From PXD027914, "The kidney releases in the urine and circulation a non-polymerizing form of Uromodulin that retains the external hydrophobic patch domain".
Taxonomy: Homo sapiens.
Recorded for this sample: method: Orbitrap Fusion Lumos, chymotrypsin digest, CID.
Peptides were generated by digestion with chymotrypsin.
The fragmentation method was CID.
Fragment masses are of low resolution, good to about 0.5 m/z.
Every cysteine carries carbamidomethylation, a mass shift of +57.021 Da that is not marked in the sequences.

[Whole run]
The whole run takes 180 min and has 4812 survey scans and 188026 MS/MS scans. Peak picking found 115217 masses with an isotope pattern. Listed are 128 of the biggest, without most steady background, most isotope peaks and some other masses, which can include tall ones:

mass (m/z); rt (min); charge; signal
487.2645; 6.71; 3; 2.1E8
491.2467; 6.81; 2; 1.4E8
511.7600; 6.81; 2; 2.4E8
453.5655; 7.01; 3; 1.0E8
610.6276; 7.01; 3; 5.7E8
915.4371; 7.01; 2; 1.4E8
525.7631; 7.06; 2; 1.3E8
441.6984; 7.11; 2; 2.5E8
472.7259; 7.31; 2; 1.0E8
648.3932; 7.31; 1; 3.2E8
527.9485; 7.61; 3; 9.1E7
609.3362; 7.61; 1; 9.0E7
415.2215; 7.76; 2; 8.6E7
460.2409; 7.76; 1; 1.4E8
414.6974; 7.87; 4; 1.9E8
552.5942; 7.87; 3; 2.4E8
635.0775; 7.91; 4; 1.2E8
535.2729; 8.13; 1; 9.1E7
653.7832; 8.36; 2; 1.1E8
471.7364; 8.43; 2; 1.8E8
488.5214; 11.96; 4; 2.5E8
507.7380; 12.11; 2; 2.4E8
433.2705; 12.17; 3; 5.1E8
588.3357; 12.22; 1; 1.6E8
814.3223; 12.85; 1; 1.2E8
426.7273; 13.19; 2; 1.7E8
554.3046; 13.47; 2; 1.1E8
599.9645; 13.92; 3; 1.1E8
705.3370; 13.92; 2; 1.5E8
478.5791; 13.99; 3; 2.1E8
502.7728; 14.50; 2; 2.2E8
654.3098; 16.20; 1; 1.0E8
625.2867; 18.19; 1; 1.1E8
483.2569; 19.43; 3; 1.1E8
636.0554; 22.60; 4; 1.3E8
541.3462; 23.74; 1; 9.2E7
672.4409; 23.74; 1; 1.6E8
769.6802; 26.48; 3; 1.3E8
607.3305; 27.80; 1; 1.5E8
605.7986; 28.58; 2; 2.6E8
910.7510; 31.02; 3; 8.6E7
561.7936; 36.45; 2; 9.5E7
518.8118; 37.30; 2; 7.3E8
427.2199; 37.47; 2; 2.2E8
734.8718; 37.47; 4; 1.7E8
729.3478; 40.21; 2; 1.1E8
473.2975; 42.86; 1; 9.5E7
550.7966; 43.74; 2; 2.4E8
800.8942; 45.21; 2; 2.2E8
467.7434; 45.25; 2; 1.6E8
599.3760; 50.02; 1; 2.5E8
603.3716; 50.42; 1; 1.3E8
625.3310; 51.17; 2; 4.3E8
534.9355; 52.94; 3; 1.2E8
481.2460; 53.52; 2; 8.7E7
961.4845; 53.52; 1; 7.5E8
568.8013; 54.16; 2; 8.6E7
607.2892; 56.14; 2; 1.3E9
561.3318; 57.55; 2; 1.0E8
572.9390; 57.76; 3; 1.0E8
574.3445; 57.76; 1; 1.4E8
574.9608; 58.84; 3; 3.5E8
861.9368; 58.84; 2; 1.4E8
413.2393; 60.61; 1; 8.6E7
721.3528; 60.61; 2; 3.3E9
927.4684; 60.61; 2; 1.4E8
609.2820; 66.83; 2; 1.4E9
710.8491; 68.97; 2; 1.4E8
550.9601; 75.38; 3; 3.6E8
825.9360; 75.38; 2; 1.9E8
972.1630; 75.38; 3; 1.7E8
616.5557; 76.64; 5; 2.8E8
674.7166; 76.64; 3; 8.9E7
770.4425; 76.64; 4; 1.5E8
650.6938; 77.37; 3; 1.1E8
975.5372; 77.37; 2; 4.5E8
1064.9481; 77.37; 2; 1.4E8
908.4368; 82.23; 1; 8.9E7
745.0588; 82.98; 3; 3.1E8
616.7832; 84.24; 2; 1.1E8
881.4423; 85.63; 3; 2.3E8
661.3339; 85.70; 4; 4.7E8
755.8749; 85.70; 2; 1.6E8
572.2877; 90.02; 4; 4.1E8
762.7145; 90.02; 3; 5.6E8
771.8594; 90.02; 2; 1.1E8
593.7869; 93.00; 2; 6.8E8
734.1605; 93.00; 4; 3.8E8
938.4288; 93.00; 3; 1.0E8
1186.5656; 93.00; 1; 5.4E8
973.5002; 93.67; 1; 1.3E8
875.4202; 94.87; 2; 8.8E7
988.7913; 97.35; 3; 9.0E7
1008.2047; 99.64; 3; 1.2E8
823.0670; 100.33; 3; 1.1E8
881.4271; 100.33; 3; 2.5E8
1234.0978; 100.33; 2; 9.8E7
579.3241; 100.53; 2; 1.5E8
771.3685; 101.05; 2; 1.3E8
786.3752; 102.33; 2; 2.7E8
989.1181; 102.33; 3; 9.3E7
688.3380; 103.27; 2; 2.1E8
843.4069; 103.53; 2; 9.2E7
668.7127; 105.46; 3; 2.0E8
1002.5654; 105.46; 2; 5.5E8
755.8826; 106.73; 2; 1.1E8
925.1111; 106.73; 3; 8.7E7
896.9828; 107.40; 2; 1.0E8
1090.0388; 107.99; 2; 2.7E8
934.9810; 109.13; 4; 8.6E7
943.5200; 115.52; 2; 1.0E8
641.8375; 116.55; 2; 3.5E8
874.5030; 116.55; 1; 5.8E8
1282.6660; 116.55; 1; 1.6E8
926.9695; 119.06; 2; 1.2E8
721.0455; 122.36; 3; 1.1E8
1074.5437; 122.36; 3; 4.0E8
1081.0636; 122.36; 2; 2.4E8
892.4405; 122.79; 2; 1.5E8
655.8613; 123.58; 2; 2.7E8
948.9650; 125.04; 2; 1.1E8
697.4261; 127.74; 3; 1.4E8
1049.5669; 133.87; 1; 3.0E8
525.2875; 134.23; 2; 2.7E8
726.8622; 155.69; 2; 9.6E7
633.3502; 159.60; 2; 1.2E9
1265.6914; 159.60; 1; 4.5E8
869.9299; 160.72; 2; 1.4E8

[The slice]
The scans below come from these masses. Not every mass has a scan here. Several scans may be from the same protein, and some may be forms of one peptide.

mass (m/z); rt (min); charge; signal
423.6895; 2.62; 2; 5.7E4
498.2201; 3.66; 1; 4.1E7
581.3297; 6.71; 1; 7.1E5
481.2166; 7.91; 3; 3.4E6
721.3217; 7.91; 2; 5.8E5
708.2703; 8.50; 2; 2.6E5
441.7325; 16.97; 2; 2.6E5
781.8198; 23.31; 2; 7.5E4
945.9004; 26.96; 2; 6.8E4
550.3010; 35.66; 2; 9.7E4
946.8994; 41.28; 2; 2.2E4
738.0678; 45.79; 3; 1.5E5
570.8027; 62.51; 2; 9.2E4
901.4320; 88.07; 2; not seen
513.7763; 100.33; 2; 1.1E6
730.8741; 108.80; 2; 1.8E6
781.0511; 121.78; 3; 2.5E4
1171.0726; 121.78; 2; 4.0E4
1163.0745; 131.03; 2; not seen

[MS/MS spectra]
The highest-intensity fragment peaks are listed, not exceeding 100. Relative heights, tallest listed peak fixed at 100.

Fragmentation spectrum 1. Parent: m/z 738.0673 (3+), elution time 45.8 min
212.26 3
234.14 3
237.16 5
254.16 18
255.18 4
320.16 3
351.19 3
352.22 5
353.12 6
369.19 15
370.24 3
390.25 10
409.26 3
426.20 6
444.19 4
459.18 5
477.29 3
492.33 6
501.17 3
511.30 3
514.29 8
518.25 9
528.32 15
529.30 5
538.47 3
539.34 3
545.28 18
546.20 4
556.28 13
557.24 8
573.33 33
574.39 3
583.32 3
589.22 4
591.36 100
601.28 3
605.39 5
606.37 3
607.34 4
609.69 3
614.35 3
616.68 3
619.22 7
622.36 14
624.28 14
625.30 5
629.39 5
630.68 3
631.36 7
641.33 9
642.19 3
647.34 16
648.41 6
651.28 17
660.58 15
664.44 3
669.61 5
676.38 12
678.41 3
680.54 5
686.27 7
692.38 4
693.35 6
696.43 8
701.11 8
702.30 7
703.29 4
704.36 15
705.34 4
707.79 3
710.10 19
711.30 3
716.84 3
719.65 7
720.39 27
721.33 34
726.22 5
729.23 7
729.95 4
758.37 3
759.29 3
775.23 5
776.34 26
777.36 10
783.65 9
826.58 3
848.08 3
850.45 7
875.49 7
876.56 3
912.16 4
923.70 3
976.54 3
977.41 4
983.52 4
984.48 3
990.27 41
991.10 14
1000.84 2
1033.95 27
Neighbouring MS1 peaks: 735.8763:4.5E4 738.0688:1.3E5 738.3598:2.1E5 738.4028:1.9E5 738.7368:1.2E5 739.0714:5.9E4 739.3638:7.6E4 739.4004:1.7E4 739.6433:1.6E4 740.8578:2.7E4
Fragment ions: 234.14 is y2 | 390.25 is y3 | 518.25 is y4 | 647.34 is y5 | 776.34 is y6 | 875.49 is y7 | 976.54 is y8 | 514.29 is b5 | 826.58 is b8 | 783.65 is b15^2 | 990.27 is b18^2 | 1033.95 is b19^2 | 710.10 is b14-H2O^2 | 660.58 is b13-H2O^2 or b18^3 | 648.41 is y5 13C | 777.36 is y6 13C | 876.56 is y7 13C
Plausible peptides:
- LVTEAPSKPITVTVEEQRSQ - 0.99
From: Basement membrane-specific heparan sulfate proteoglycan core protein (HSPG2, P98160)

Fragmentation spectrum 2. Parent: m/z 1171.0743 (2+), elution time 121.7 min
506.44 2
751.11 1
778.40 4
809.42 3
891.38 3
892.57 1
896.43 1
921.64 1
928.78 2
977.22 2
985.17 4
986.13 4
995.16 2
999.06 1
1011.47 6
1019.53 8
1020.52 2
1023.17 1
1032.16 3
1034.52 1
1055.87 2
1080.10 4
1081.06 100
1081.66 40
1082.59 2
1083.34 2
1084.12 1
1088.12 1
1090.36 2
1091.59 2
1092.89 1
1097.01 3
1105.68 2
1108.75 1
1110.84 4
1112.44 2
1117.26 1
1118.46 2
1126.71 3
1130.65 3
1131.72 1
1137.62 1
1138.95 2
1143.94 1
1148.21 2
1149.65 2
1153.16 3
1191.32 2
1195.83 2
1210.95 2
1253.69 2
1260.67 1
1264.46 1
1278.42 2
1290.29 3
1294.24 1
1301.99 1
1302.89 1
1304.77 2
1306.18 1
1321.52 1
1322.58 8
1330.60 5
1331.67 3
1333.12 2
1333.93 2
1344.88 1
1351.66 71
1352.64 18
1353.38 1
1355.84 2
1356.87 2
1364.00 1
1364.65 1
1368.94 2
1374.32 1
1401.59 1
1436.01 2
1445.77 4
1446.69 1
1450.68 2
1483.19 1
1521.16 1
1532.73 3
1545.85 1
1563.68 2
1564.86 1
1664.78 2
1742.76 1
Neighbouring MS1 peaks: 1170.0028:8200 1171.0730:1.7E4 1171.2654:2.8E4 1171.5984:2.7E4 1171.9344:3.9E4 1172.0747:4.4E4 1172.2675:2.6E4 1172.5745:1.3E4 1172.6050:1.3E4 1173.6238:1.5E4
Fragment ions: 778.40 is y7 | 891.38 is y8 | 1019.53 is y9 | 1118.46 is y10 | 1330.60 is y12 | 1445.77 is y13 | 1532.73 is y14 | 809.42 is b9 | 1011.47 is b11 | 1322.58 is b14 | 1450.68 is b15 | 1563.68 is b16 | 892.57 is y8 13C | 1020.52 is y9 13C | 1331.67 is y12 13C | 1446.69 is y13 13C | 1564.86 is b16 13C
Plausible peptides:
- TAGPQGSPLSDPDVQITGNNIM(ox)L - 0.90
From: Basement membrane-specific heparan sulfate proteoglycan core protein (HSPG2, P98160)

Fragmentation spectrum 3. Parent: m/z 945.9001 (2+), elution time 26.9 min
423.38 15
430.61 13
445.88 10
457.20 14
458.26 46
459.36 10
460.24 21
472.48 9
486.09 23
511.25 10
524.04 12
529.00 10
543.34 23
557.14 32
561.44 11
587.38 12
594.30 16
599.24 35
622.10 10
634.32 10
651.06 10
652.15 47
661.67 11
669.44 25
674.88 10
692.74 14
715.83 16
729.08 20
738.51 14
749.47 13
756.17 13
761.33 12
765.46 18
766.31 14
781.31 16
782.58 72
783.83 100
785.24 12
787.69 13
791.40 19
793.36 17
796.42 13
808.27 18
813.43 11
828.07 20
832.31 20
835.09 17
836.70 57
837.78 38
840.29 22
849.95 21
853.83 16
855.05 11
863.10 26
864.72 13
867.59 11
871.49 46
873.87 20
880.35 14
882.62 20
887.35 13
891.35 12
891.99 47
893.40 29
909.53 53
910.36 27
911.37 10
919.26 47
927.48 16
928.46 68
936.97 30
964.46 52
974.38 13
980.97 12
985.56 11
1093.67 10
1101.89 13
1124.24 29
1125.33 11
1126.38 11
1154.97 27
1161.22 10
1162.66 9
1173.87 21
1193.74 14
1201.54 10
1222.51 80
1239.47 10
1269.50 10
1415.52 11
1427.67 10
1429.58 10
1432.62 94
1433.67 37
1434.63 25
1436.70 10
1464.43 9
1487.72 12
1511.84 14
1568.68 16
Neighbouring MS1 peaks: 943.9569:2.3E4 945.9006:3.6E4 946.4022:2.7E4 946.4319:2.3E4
Fragment ions: 652.15 is y6 | 781.31 is y7 | 1222.51 is y11 | 1487.72 is y13 | 669.44 is b5 | 1239.47 is b10 | 749.47 is b6-NH3 | 964.46 is b8-NH3 | 1568.68 is b13-NH3 | 936.97 is prec-H2O^2
Plausible peptides:
- QFQHQPSQEECEGSSL - 0.99
From: Vitronectin (VTN, P04004)

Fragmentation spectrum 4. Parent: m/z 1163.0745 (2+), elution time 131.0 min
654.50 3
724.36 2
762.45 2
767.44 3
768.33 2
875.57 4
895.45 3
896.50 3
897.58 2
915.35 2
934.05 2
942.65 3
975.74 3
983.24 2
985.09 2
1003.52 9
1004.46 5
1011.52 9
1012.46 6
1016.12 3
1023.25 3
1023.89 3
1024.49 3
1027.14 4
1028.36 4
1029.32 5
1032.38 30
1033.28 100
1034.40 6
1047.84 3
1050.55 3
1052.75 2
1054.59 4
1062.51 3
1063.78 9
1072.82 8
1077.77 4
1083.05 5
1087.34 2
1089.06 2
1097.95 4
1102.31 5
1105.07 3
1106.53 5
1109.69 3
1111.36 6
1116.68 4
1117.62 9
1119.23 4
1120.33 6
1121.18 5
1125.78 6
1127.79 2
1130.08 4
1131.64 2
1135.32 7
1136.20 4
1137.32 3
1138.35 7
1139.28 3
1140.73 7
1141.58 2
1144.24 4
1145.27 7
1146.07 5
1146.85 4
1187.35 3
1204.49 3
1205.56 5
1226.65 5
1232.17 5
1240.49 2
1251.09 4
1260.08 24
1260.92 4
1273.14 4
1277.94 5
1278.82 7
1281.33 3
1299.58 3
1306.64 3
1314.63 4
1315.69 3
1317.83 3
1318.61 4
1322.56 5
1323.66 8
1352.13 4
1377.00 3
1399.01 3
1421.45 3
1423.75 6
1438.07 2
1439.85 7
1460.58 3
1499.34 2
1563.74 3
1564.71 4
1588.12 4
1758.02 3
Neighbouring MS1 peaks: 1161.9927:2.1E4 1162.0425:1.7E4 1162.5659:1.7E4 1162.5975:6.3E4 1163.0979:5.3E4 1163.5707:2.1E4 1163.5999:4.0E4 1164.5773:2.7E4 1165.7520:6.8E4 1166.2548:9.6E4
Compared with scan 2, the neutral mass is about 16.00 Da lighter. Recurring here: that scan's b11, b14 and b16. Shifted by that mass: scan 2's y7 to 762.45, y8 to 875.57, y9 to 1003.52, y12 to 1314.63.
Fragment ions: 762.45 is y7 | 875.57 is y8 | 1003.52 is y9 | 1314.63 is y12 | 896.50 is b10 | 1011.52 is b11 | 1322.56 is b14 | 1563.74 is b16 | 1205.56 is b13-H2O | 1004.46 is y9 13C | 1012.46 is b11 13C | 1315.69 is y12 13C
Plausible peptides:
- TAGPQGSPLSDPDVQITGNNIML - 0.90
From: Basement membrane-specific heparan sulfate proteoglycan core protein (HSPG2, P98160)

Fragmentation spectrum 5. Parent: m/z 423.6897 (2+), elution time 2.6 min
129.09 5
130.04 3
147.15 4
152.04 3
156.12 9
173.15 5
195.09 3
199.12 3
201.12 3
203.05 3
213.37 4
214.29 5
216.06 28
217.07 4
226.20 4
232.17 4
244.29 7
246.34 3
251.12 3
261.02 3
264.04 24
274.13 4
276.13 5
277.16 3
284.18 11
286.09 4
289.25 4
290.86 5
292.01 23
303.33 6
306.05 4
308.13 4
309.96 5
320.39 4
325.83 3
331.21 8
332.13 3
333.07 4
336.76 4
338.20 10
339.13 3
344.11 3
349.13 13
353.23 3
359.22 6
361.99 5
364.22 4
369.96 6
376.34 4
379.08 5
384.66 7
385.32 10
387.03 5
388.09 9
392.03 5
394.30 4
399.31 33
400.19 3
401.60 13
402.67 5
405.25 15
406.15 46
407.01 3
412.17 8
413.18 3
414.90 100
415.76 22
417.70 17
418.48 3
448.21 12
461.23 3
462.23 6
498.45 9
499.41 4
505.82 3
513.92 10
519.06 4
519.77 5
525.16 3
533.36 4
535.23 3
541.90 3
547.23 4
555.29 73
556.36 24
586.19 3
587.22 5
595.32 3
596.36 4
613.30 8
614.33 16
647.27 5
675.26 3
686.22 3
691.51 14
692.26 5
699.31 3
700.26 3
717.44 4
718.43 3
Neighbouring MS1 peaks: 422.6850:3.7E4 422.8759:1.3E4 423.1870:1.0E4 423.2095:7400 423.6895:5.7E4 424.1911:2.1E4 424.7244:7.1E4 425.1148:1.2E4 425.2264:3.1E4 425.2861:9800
Fragment ions: 156.12 is y1 | 399.31 is y3 | 498.45 is y4 | 555.29 is y5 | 292.01 is b2 | 349.13 is b3 | 448.21 is b4 | 535.23 is b5 | 691.51 is b6 | 274.13 is b2-H2O | 331.21 is b3-H2O | 264.04 is a2 | 414.90 is prec-H2O^2 | 400.19 is y3 13C | 556.36 is y5 13C
Plausible peptides:
- CMGVSRH - 0.99
From: Basement membrane-specific heparan sulfate proteoglycan core protein (HSPG2, P98160)

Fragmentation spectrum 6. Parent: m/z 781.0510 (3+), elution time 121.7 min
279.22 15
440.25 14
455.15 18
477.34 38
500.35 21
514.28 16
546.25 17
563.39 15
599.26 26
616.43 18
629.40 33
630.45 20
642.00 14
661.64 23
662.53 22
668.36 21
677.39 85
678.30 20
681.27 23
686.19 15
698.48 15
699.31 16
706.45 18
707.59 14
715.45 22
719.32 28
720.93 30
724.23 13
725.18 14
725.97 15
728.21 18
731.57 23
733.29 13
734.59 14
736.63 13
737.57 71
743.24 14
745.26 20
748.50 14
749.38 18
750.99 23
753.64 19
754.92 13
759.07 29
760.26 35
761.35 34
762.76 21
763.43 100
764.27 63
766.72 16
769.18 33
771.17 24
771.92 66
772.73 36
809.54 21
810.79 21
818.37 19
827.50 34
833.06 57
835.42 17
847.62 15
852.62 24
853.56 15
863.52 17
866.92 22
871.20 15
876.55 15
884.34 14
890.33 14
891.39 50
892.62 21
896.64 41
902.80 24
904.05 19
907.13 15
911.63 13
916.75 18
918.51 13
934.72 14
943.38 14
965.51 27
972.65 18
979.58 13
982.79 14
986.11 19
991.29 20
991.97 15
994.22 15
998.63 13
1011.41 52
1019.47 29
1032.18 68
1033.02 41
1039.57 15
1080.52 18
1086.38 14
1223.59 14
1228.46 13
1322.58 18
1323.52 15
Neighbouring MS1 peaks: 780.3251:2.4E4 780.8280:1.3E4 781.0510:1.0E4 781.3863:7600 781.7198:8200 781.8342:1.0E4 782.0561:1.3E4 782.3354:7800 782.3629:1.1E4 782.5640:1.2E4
Same neutral mass as scan 2, at another charge and at about the same time. The peaks in common include scan 2's b11, b14, y8 and y9.
Fragment ions: 279.22 is y2 | 677.39 is y6 | 891.39 is y8 | 1019.47 is y9 | 455.15 is b5 | 599.26 is b7 | 1011.41 is b11 | 1223.59 is b13 | 1322.58 is b14 | 725.97 is b15^2 | 833.06 is b17^2 | 918.51 is b19^2 | 1032.18 is b21^2 | 1323.52 is b14 13C
Plausible peptides:
- TAGPQGSPLSDPDVQITGNNIM(ox)L - 0.90
From: Basement membrane-specific heparan sulfate proteoglycan core protein (HSPG2, P98160)

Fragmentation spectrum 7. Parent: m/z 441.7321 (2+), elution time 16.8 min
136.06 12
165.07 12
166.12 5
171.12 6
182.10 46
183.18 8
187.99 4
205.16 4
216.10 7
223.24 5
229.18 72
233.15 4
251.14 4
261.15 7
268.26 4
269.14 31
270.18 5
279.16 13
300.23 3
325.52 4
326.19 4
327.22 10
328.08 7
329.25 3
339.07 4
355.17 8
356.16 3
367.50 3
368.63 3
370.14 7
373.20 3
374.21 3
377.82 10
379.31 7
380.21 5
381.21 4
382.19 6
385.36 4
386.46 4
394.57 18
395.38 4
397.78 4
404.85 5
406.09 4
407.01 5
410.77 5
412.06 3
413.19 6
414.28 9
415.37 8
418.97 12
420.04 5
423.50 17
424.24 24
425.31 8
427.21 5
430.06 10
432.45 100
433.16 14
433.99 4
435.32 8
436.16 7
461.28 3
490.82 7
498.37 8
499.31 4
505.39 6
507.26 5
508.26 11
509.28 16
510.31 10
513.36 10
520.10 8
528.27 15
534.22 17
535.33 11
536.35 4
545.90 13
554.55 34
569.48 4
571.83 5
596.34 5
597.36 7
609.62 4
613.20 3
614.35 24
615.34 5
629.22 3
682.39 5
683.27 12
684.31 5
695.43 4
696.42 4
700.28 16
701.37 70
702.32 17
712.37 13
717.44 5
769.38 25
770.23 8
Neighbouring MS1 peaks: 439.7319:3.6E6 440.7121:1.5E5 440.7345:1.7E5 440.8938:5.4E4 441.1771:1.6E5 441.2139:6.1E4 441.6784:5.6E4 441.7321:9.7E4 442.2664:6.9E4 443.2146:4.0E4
Fragment ions: 182.10 is y1 | 269.14 is y2 | 370.14 is y3 | 712.37 is y6 | 769.38 is y7 | 171.12 is b2 | 414.28 is b4 | 513.36 is b5 | 614.35 is b6 | 701.37 is b7 | 165.07 is y1-NH3 | 251.14 is y2-H2O | 596.34 is b6-H2O | 432.45 is prec-H2O^2 | 136.06 is imm. Y | 615.34 is b6 13C | 702.32 is b7 13C | 770.23 is y7 13C
Plausible peptides:
- LGDKVTSY - 0.99
From: Basement membrane-specific heparan sulfate proteoglycan core protein (HSPG2, P98160)

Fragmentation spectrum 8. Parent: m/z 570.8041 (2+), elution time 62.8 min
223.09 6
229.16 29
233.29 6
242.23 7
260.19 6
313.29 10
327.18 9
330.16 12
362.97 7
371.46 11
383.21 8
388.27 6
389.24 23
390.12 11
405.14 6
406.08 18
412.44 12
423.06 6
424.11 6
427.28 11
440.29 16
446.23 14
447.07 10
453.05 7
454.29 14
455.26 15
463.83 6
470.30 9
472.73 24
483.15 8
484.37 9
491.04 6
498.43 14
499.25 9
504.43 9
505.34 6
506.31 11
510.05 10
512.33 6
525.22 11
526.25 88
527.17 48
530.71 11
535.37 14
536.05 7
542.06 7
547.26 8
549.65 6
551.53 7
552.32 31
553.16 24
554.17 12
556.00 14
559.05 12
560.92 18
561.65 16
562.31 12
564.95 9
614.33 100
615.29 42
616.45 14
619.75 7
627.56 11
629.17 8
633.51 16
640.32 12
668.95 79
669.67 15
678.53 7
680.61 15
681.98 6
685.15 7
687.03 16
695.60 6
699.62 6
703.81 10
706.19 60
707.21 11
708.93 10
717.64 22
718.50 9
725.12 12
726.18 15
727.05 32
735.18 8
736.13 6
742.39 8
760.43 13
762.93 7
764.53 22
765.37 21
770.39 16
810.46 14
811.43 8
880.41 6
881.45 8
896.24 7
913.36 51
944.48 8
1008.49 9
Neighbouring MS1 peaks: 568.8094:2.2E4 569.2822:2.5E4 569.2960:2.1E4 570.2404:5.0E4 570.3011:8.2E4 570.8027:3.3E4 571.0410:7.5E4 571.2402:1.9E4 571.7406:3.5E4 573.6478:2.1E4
Fragment ions: 260.19 is y2 | 388.27 is y4 | 614.33 is y6 | 810.46 is y8 | 330.16 is b3 | 427.28 is b4 | 526.25 is b5 | 880.41 is b9 | 1008.49 is b10 | 242.23 is y2-H2O | 615.29 is y6 13C | 811.43 is y8 13C
Plausible peptides:
- TVEPVPEGAQL with an M+1 precursor - 0.85
From: Basement membrane-specific heparan sulfate proteoglycan core protein (HSPG2, P98160)

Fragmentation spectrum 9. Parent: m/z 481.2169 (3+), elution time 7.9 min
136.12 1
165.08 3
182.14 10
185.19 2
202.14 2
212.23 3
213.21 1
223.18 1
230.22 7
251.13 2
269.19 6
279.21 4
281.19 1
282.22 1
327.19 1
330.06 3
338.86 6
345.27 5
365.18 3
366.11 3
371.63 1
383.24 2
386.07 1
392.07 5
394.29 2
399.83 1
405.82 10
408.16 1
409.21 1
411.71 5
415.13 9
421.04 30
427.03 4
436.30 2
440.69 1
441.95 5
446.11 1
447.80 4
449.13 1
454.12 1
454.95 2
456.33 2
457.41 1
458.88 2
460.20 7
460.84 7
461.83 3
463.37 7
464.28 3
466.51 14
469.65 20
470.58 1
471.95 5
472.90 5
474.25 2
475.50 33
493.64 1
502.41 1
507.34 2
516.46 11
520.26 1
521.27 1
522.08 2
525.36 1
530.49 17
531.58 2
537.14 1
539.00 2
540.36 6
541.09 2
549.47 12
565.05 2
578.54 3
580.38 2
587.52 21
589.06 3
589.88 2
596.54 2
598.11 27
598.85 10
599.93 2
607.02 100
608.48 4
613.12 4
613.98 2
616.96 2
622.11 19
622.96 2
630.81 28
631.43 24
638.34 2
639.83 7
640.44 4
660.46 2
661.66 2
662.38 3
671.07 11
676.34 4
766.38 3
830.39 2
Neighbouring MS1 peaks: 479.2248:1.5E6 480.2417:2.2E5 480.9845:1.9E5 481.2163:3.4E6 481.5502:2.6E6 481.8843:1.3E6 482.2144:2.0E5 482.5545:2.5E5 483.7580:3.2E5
Fragment ions: 182.14 is y1 | 269.19 is y2 | 383.24 is y3 | 676.34 is y5 | 338.86 is y5^2 | 549.47 is y8^2 | 607.02 is y9^2 | 671.07 is y10^2 | 230.22 is b2 | 345.27 is b3 | 474.25 is b4 | 766.38 is b6 | 530.49 is b8^2 | 587.52 is b9^2 | 630.81 is b10^2 | 421.04 is b10^3 | 365.18 is y3-H2O | 212.23 is b2-H2O | 622.11 is b10-H2O^2 | 202.14 is a2 | 475.50 is prec-H2O^3
Plausible peptides:
- TKDEYERHNSY - 0.99

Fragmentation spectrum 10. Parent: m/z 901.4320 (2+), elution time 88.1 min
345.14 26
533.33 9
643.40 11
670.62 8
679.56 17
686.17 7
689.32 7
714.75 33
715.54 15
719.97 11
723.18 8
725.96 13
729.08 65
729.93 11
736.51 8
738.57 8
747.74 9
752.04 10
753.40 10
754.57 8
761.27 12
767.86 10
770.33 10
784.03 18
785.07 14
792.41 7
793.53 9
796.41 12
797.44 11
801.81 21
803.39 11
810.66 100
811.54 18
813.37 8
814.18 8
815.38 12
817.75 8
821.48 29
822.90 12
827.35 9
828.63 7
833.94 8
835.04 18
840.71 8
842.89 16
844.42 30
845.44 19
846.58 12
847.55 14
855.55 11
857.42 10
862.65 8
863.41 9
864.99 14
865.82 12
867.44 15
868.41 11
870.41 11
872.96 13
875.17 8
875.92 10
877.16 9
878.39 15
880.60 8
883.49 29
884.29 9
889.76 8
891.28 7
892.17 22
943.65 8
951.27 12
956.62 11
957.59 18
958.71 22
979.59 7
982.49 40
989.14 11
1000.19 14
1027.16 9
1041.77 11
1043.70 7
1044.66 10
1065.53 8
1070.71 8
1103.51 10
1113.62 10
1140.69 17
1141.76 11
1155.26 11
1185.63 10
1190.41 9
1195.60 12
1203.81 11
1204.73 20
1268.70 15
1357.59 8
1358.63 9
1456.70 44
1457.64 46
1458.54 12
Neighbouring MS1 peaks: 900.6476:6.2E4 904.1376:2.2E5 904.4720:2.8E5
Fragment ions: 714.75 is y12^2 | 844.42 is y14^2 | 870.41 is b7 | 1070.71 is b9 | 1185.63 is b10 | 1456.70 is b13 | 729.08 is b13^2 | 810.66 is b14^2 | 1268.70 is b11-H2O | 686.17 is a6 | 345.14 is y2 or a3 | 892.17 is prec-H2O^2 | 1457.64 is b13 13C
Plausible peptides:
- LQMNNLRAEDTGIYY with an M+1 precursor - 0.99

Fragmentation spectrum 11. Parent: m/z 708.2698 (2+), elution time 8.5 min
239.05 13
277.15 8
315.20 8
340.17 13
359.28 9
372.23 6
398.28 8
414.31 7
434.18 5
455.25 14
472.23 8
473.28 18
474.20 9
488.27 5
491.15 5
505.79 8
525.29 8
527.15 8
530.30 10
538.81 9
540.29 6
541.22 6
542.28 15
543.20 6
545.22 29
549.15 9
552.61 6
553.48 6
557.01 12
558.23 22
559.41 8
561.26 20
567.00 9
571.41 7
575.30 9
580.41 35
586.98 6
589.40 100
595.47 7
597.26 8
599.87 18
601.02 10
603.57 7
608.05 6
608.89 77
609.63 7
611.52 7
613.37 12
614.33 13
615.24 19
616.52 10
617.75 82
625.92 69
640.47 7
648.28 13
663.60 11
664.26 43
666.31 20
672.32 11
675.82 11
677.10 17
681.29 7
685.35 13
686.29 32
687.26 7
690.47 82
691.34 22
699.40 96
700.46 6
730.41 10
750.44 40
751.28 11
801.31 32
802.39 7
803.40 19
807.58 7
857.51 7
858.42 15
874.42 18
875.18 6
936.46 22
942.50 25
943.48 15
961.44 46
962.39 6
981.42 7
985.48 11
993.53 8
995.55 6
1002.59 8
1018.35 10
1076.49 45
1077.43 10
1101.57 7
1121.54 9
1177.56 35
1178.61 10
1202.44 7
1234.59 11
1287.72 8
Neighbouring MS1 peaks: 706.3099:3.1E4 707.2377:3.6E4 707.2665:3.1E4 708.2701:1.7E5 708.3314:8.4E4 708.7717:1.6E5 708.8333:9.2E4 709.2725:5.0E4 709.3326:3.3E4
Fragment ions: 239.05 is y2 | 340.17 is y3 | 455.25 is y4 | 615.24 is y5 | 730.41 is y6 | 858.42 is y7 | 1018.35 is y8 | 1202.44 is y10 | 398.28 is b4 | 558.23 is b5 | 686.29 is b6 | 801.31 is b7 | 961.44 is b8 | 1076.49 is b9 | 1177.56 is b10 | 589.40 is b10^2 | 1234.59 is b11 | 617.75 is b11^2 | 597.26 is y5-H2O | 540.29 is b5-H2O | 541.22 is b5-NH3 | 530.30 is a5 | 699.40 is prec-H2O^2 | 559.41 is b5 13C | 687.26 is b6 13C | 802.39 is b7 13C | 962.39 is b8 13C | 1077.43 is b9 13C | 1178.61 is b10 13C
Plausible peptides:
- RGPSCQDCDTGY - 0.99
From: Basement membrane-specific heparan sulfate proteoglycan core protein (HSPG2, P98160)

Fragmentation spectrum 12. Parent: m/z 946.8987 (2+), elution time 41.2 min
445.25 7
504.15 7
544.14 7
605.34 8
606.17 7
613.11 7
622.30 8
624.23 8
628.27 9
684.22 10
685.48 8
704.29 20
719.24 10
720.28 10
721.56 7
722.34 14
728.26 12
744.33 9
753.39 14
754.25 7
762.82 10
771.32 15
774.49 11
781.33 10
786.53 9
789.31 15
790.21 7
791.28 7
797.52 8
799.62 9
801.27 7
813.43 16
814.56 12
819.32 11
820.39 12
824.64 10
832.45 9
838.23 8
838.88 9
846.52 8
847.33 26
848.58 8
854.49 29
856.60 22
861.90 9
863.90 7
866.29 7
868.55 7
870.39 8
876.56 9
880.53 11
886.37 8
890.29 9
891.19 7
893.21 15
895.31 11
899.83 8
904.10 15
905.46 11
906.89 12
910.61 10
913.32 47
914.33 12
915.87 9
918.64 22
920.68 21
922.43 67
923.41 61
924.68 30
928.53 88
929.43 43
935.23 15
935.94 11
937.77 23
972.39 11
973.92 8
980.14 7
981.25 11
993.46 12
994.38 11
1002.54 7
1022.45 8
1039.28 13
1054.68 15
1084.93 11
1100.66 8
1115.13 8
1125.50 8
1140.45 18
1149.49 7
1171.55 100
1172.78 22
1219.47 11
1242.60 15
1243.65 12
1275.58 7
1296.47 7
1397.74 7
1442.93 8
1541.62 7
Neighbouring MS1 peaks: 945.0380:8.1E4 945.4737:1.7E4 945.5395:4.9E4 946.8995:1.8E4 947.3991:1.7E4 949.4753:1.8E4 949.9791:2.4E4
Fragment ions: 753.39 is y7 | 854.49 is y8 | 1171.55 is y11 | 1242.60 is y12 | 722.34 is b6 | 819.32 is b7 | 1039.28 is b9 | 1140.45 is b10 | 1296.47 is b11 | 1397.74 is b12 | 1541.62 is b14 | 704.29 is b6-H2O | 801.27 is b7-H2O | 791.28 is a7 | 937.77 is prec-H2O^2 | 754.25 is y7 13C | 1243.65 is y12 13C
Plausible peptides:
- SCQDCAPGYTRTGSGLY - 0.99
From: Basement membrane-specific heparan sulfate proteoglycan core protein (HSPG2, P98160)

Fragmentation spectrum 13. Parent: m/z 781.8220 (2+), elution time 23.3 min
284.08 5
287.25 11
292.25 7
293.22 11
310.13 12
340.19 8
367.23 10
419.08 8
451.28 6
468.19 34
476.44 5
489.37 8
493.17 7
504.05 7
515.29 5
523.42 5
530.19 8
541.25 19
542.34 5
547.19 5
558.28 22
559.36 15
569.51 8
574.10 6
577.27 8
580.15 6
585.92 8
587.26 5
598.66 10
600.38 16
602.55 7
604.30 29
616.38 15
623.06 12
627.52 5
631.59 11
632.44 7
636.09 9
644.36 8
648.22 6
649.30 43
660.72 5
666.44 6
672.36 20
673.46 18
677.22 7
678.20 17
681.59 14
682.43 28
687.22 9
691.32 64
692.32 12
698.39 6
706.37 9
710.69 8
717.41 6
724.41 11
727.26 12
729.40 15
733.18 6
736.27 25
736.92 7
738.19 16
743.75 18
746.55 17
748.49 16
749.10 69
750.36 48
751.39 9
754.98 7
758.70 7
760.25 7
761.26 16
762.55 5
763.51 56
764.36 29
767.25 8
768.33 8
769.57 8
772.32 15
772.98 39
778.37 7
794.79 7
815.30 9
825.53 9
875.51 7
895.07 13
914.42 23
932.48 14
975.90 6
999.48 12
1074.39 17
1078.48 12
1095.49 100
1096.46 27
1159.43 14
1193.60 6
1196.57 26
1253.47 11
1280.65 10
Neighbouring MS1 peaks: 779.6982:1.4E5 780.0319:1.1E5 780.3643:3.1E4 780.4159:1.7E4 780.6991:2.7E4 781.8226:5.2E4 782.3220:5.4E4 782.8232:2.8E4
Fragment ions: 310.13 is y2 | 367.23 is y3 | 468.19 is y4 | 1074.39 is y9 | 489.37 is b4 | 649.30 is b5 | 778.37 is b6 | 875.51 is b7 | 932.48 is b8 | 1095.49 is b9 | 1196.57 is b10 | 1253.47 is b11 | 691.32 is b12^2 | 292.25 is y2-H2O | 451.28 is y4-NH3 | 768.33 is y7-NH3 | 760.25 is b6-H2O | 761.26 is b6-NH3 | 1078.48 is b9-NH3 | 750.36 is a6 | 914.42 is y8 or b8-H2O | 772.98 is prec-H2O^2 | 1096.46 is b9 13C
Plausible peptides:
- RCTACEPGYTGQY - 0.99
From: Basement membrane-specific heparan sulfate proteoglycan core protein (HSPG2, P98160)

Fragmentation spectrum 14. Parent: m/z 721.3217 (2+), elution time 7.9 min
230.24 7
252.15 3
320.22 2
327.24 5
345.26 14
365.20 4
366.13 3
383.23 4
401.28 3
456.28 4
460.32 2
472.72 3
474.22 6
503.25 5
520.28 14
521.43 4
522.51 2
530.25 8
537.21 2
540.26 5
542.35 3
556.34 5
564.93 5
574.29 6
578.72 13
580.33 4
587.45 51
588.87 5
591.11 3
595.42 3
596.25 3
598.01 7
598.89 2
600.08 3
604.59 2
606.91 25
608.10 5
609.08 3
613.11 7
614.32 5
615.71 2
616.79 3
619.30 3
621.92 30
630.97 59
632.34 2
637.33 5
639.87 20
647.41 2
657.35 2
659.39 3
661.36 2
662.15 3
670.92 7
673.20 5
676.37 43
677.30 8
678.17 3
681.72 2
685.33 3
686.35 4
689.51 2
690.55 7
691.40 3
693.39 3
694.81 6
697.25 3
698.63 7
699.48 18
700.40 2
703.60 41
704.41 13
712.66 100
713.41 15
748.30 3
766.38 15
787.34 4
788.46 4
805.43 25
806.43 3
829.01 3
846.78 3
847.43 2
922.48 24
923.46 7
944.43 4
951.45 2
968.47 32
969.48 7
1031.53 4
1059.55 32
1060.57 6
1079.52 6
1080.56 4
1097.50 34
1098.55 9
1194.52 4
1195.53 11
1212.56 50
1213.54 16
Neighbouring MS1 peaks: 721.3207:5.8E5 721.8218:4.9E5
Same neutral mass as scan 9, in a different charge state and at about the same time. Recurring here: scan 9's b3, b4, b6, b9^2, b10^2, y3, y5 and y9^2.
Fragment ions: 383.23 is y3 | 520.28 is y4 | 676.37 is y5 | 805.43 is y6 | 968.47 is y7 | 1097.50 is y8 | 1212.56 is y9 | 606.91 is y9^2 | 230.24 is b2 | 345.26 is b3 | 474.22 is b4 | 637.33 is b5 | 766.38 is b6 | 922.48 is b7 | 1059.55 is b8 | 587.45 is b9^2 | 630.97 is b10^2 | 365.20 is y3-H2O | 503.25 is y4-NH3 | 659.39 is y5-NH3 | 951.45 is y7-NH3 | 1079.52 is y8-H2O | 1194.52 is y9-H2O | 1195.53 is y9-NH3 | 327.24 is b3-H2O | 456.28 is b4-H2O | 619.30 is b5-H2O | 748.30 is b6-H2O | 712.66 is prec-H2O^2 | 521.43 is y4 13C | 677.30 is y5 13C | 806.43 is y6 13C | 923.46 is b7 13C | 969.48 is y7 13C | 1060.57 is b8 13C | 1098.55 is y8 13C | 1213.54 is y9 13C
Plausible peptides:
- TKDEYERHNSY - 0.99

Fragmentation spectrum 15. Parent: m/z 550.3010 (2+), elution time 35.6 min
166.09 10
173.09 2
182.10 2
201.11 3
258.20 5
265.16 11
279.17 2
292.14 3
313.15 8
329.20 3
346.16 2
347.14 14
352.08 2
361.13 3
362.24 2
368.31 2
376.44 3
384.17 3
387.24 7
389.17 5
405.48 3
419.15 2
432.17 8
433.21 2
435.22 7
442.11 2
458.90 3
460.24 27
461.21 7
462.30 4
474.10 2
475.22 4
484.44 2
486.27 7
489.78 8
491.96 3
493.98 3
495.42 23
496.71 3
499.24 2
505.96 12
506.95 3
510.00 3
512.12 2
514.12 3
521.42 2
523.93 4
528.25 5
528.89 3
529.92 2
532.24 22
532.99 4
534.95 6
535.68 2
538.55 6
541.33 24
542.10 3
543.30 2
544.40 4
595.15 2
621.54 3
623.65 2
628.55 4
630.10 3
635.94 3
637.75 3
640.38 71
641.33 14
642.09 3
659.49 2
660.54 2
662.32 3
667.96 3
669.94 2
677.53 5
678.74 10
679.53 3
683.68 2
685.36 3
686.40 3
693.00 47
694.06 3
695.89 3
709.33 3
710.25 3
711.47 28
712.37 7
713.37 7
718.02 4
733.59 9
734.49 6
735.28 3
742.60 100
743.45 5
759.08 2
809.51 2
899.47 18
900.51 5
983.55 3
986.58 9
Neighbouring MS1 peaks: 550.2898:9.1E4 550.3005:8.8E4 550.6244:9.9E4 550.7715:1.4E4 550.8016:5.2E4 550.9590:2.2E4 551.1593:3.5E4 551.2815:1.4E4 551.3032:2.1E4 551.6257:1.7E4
Fragment ions: 387.24 is y4 | 640.38 is y6 | 711.47 is y7 | 899.47 is y9 | 986.58 is y10 | 201.11 is b2 | 258.20 is b3 | 389.17 is b4 | 460.24 is b5 | 505.96 is b10^2 | 173.09 is a2 | 541.33 is prec-H2O^2 | 461.21 is b5 13C | 641.33 is y6 13C | 712.37 is y7 13C | 900.51 is y9 13C
Plausible peptides:
- ISGMAPRPSLA - 0.99
From: Vitronectin (VTN, P04004)

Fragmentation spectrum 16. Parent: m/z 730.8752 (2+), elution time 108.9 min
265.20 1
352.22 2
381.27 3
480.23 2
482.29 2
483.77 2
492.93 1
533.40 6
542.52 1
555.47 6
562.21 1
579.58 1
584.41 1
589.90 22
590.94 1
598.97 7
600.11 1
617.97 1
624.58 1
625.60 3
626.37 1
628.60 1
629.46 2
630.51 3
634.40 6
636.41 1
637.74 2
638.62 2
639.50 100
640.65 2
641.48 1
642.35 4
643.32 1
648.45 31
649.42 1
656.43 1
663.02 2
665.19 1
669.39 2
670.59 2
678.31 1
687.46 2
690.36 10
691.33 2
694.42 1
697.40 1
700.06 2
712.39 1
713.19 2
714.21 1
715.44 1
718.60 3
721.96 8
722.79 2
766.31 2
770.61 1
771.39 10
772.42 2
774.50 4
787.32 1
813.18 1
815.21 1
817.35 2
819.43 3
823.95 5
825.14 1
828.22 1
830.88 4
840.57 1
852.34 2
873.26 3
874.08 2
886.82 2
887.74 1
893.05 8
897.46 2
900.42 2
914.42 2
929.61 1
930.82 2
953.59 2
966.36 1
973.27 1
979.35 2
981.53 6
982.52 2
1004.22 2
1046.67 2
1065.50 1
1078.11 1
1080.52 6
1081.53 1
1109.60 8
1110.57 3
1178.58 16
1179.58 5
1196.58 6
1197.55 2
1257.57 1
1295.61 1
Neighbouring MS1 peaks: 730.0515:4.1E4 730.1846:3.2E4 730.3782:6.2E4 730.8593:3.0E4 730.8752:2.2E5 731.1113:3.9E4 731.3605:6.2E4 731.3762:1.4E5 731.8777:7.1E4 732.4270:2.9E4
Fragment ions: 480.23 is y4 | 690.36 is y6 | 819.43 is y7 | 1080.52 is y9 | 381.27 is b4 | 482.29 is b5 | 642.35 is b6 | 771.39 is b7 | 981.53 is b9 | 1109.60 is b10 | 1196.58 is b11 | 1178.58 is b11-H2O | 953.59 is a9 | 721.96 is prec-H2O^2 | 643.32 is b6 13C | 691.33 is y6 13C | 772.42 is b7 13C | 982.52 is b9 13C | 1081.53 is y9 13C | 1110.57 is b10 13C | 1197.55 is b11 13C
Plausible peptides:
- LVPATCEPIQSVF - 0.99
From: Vitronectin (VTN, P04004)

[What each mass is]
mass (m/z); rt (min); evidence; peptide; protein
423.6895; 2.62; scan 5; CMGVSRH; HSPG2
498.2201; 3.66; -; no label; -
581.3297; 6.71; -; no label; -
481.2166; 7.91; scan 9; TKDEYERHNSY; -
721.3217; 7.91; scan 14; TKDEYERHNSY; -
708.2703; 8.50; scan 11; RGPSCQDCDTGY; HSPG2
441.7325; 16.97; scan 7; LGDKVTSY; HSPG2
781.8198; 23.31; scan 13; RCTACEPGYTGQY; HSPG2
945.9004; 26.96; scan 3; QFQHQPSQEECEGSSL; VTN
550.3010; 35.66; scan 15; ISGMAPRPSLA; VTN
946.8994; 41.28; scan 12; SCQDCAPGYTRTGSGLY; HSPG2
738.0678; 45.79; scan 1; LVTEAPSKPITVTVEEQRSQ; HSPG2
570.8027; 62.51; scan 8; TVEPVPEGAQL with an M+1 precursor; HSPG2
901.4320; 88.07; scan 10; LQMNNLRAEDTGIYY with an M+1 precursor; -
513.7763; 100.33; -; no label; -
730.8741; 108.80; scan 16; LVPATCEPIQSVF; VTN
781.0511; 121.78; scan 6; TAGPQGSPLSDPDVQITGNNIM(ox)L; HSPG2
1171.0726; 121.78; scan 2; TAGPQGSPLSDPDVQITGNNIM(ox)L; HSPG2
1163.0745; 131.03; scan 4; TAGPQGSPLSDPDVQITGNNIML; HSPG2

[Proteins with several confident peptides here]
- Scans 1, 2, 4, 5, 6, 7, 8, 11, 12 and 13: 8 peptides of Basement membrane-specific heparan sulfate proteoglycan core protein (HSPG2, P98160). These scans cover residues 926-932, 998-1005, 1133-1144, 1372-1382, 1422-1444, 1540-1556, 1637-1649 and 1762-1781 of its 4391 residues.
- Scans 3, 15 and 16: 3 peptides of Vitronectin (VTN, P04004). These scans cover residues 283-298, 356-366 and 425-437 of its 478 residues.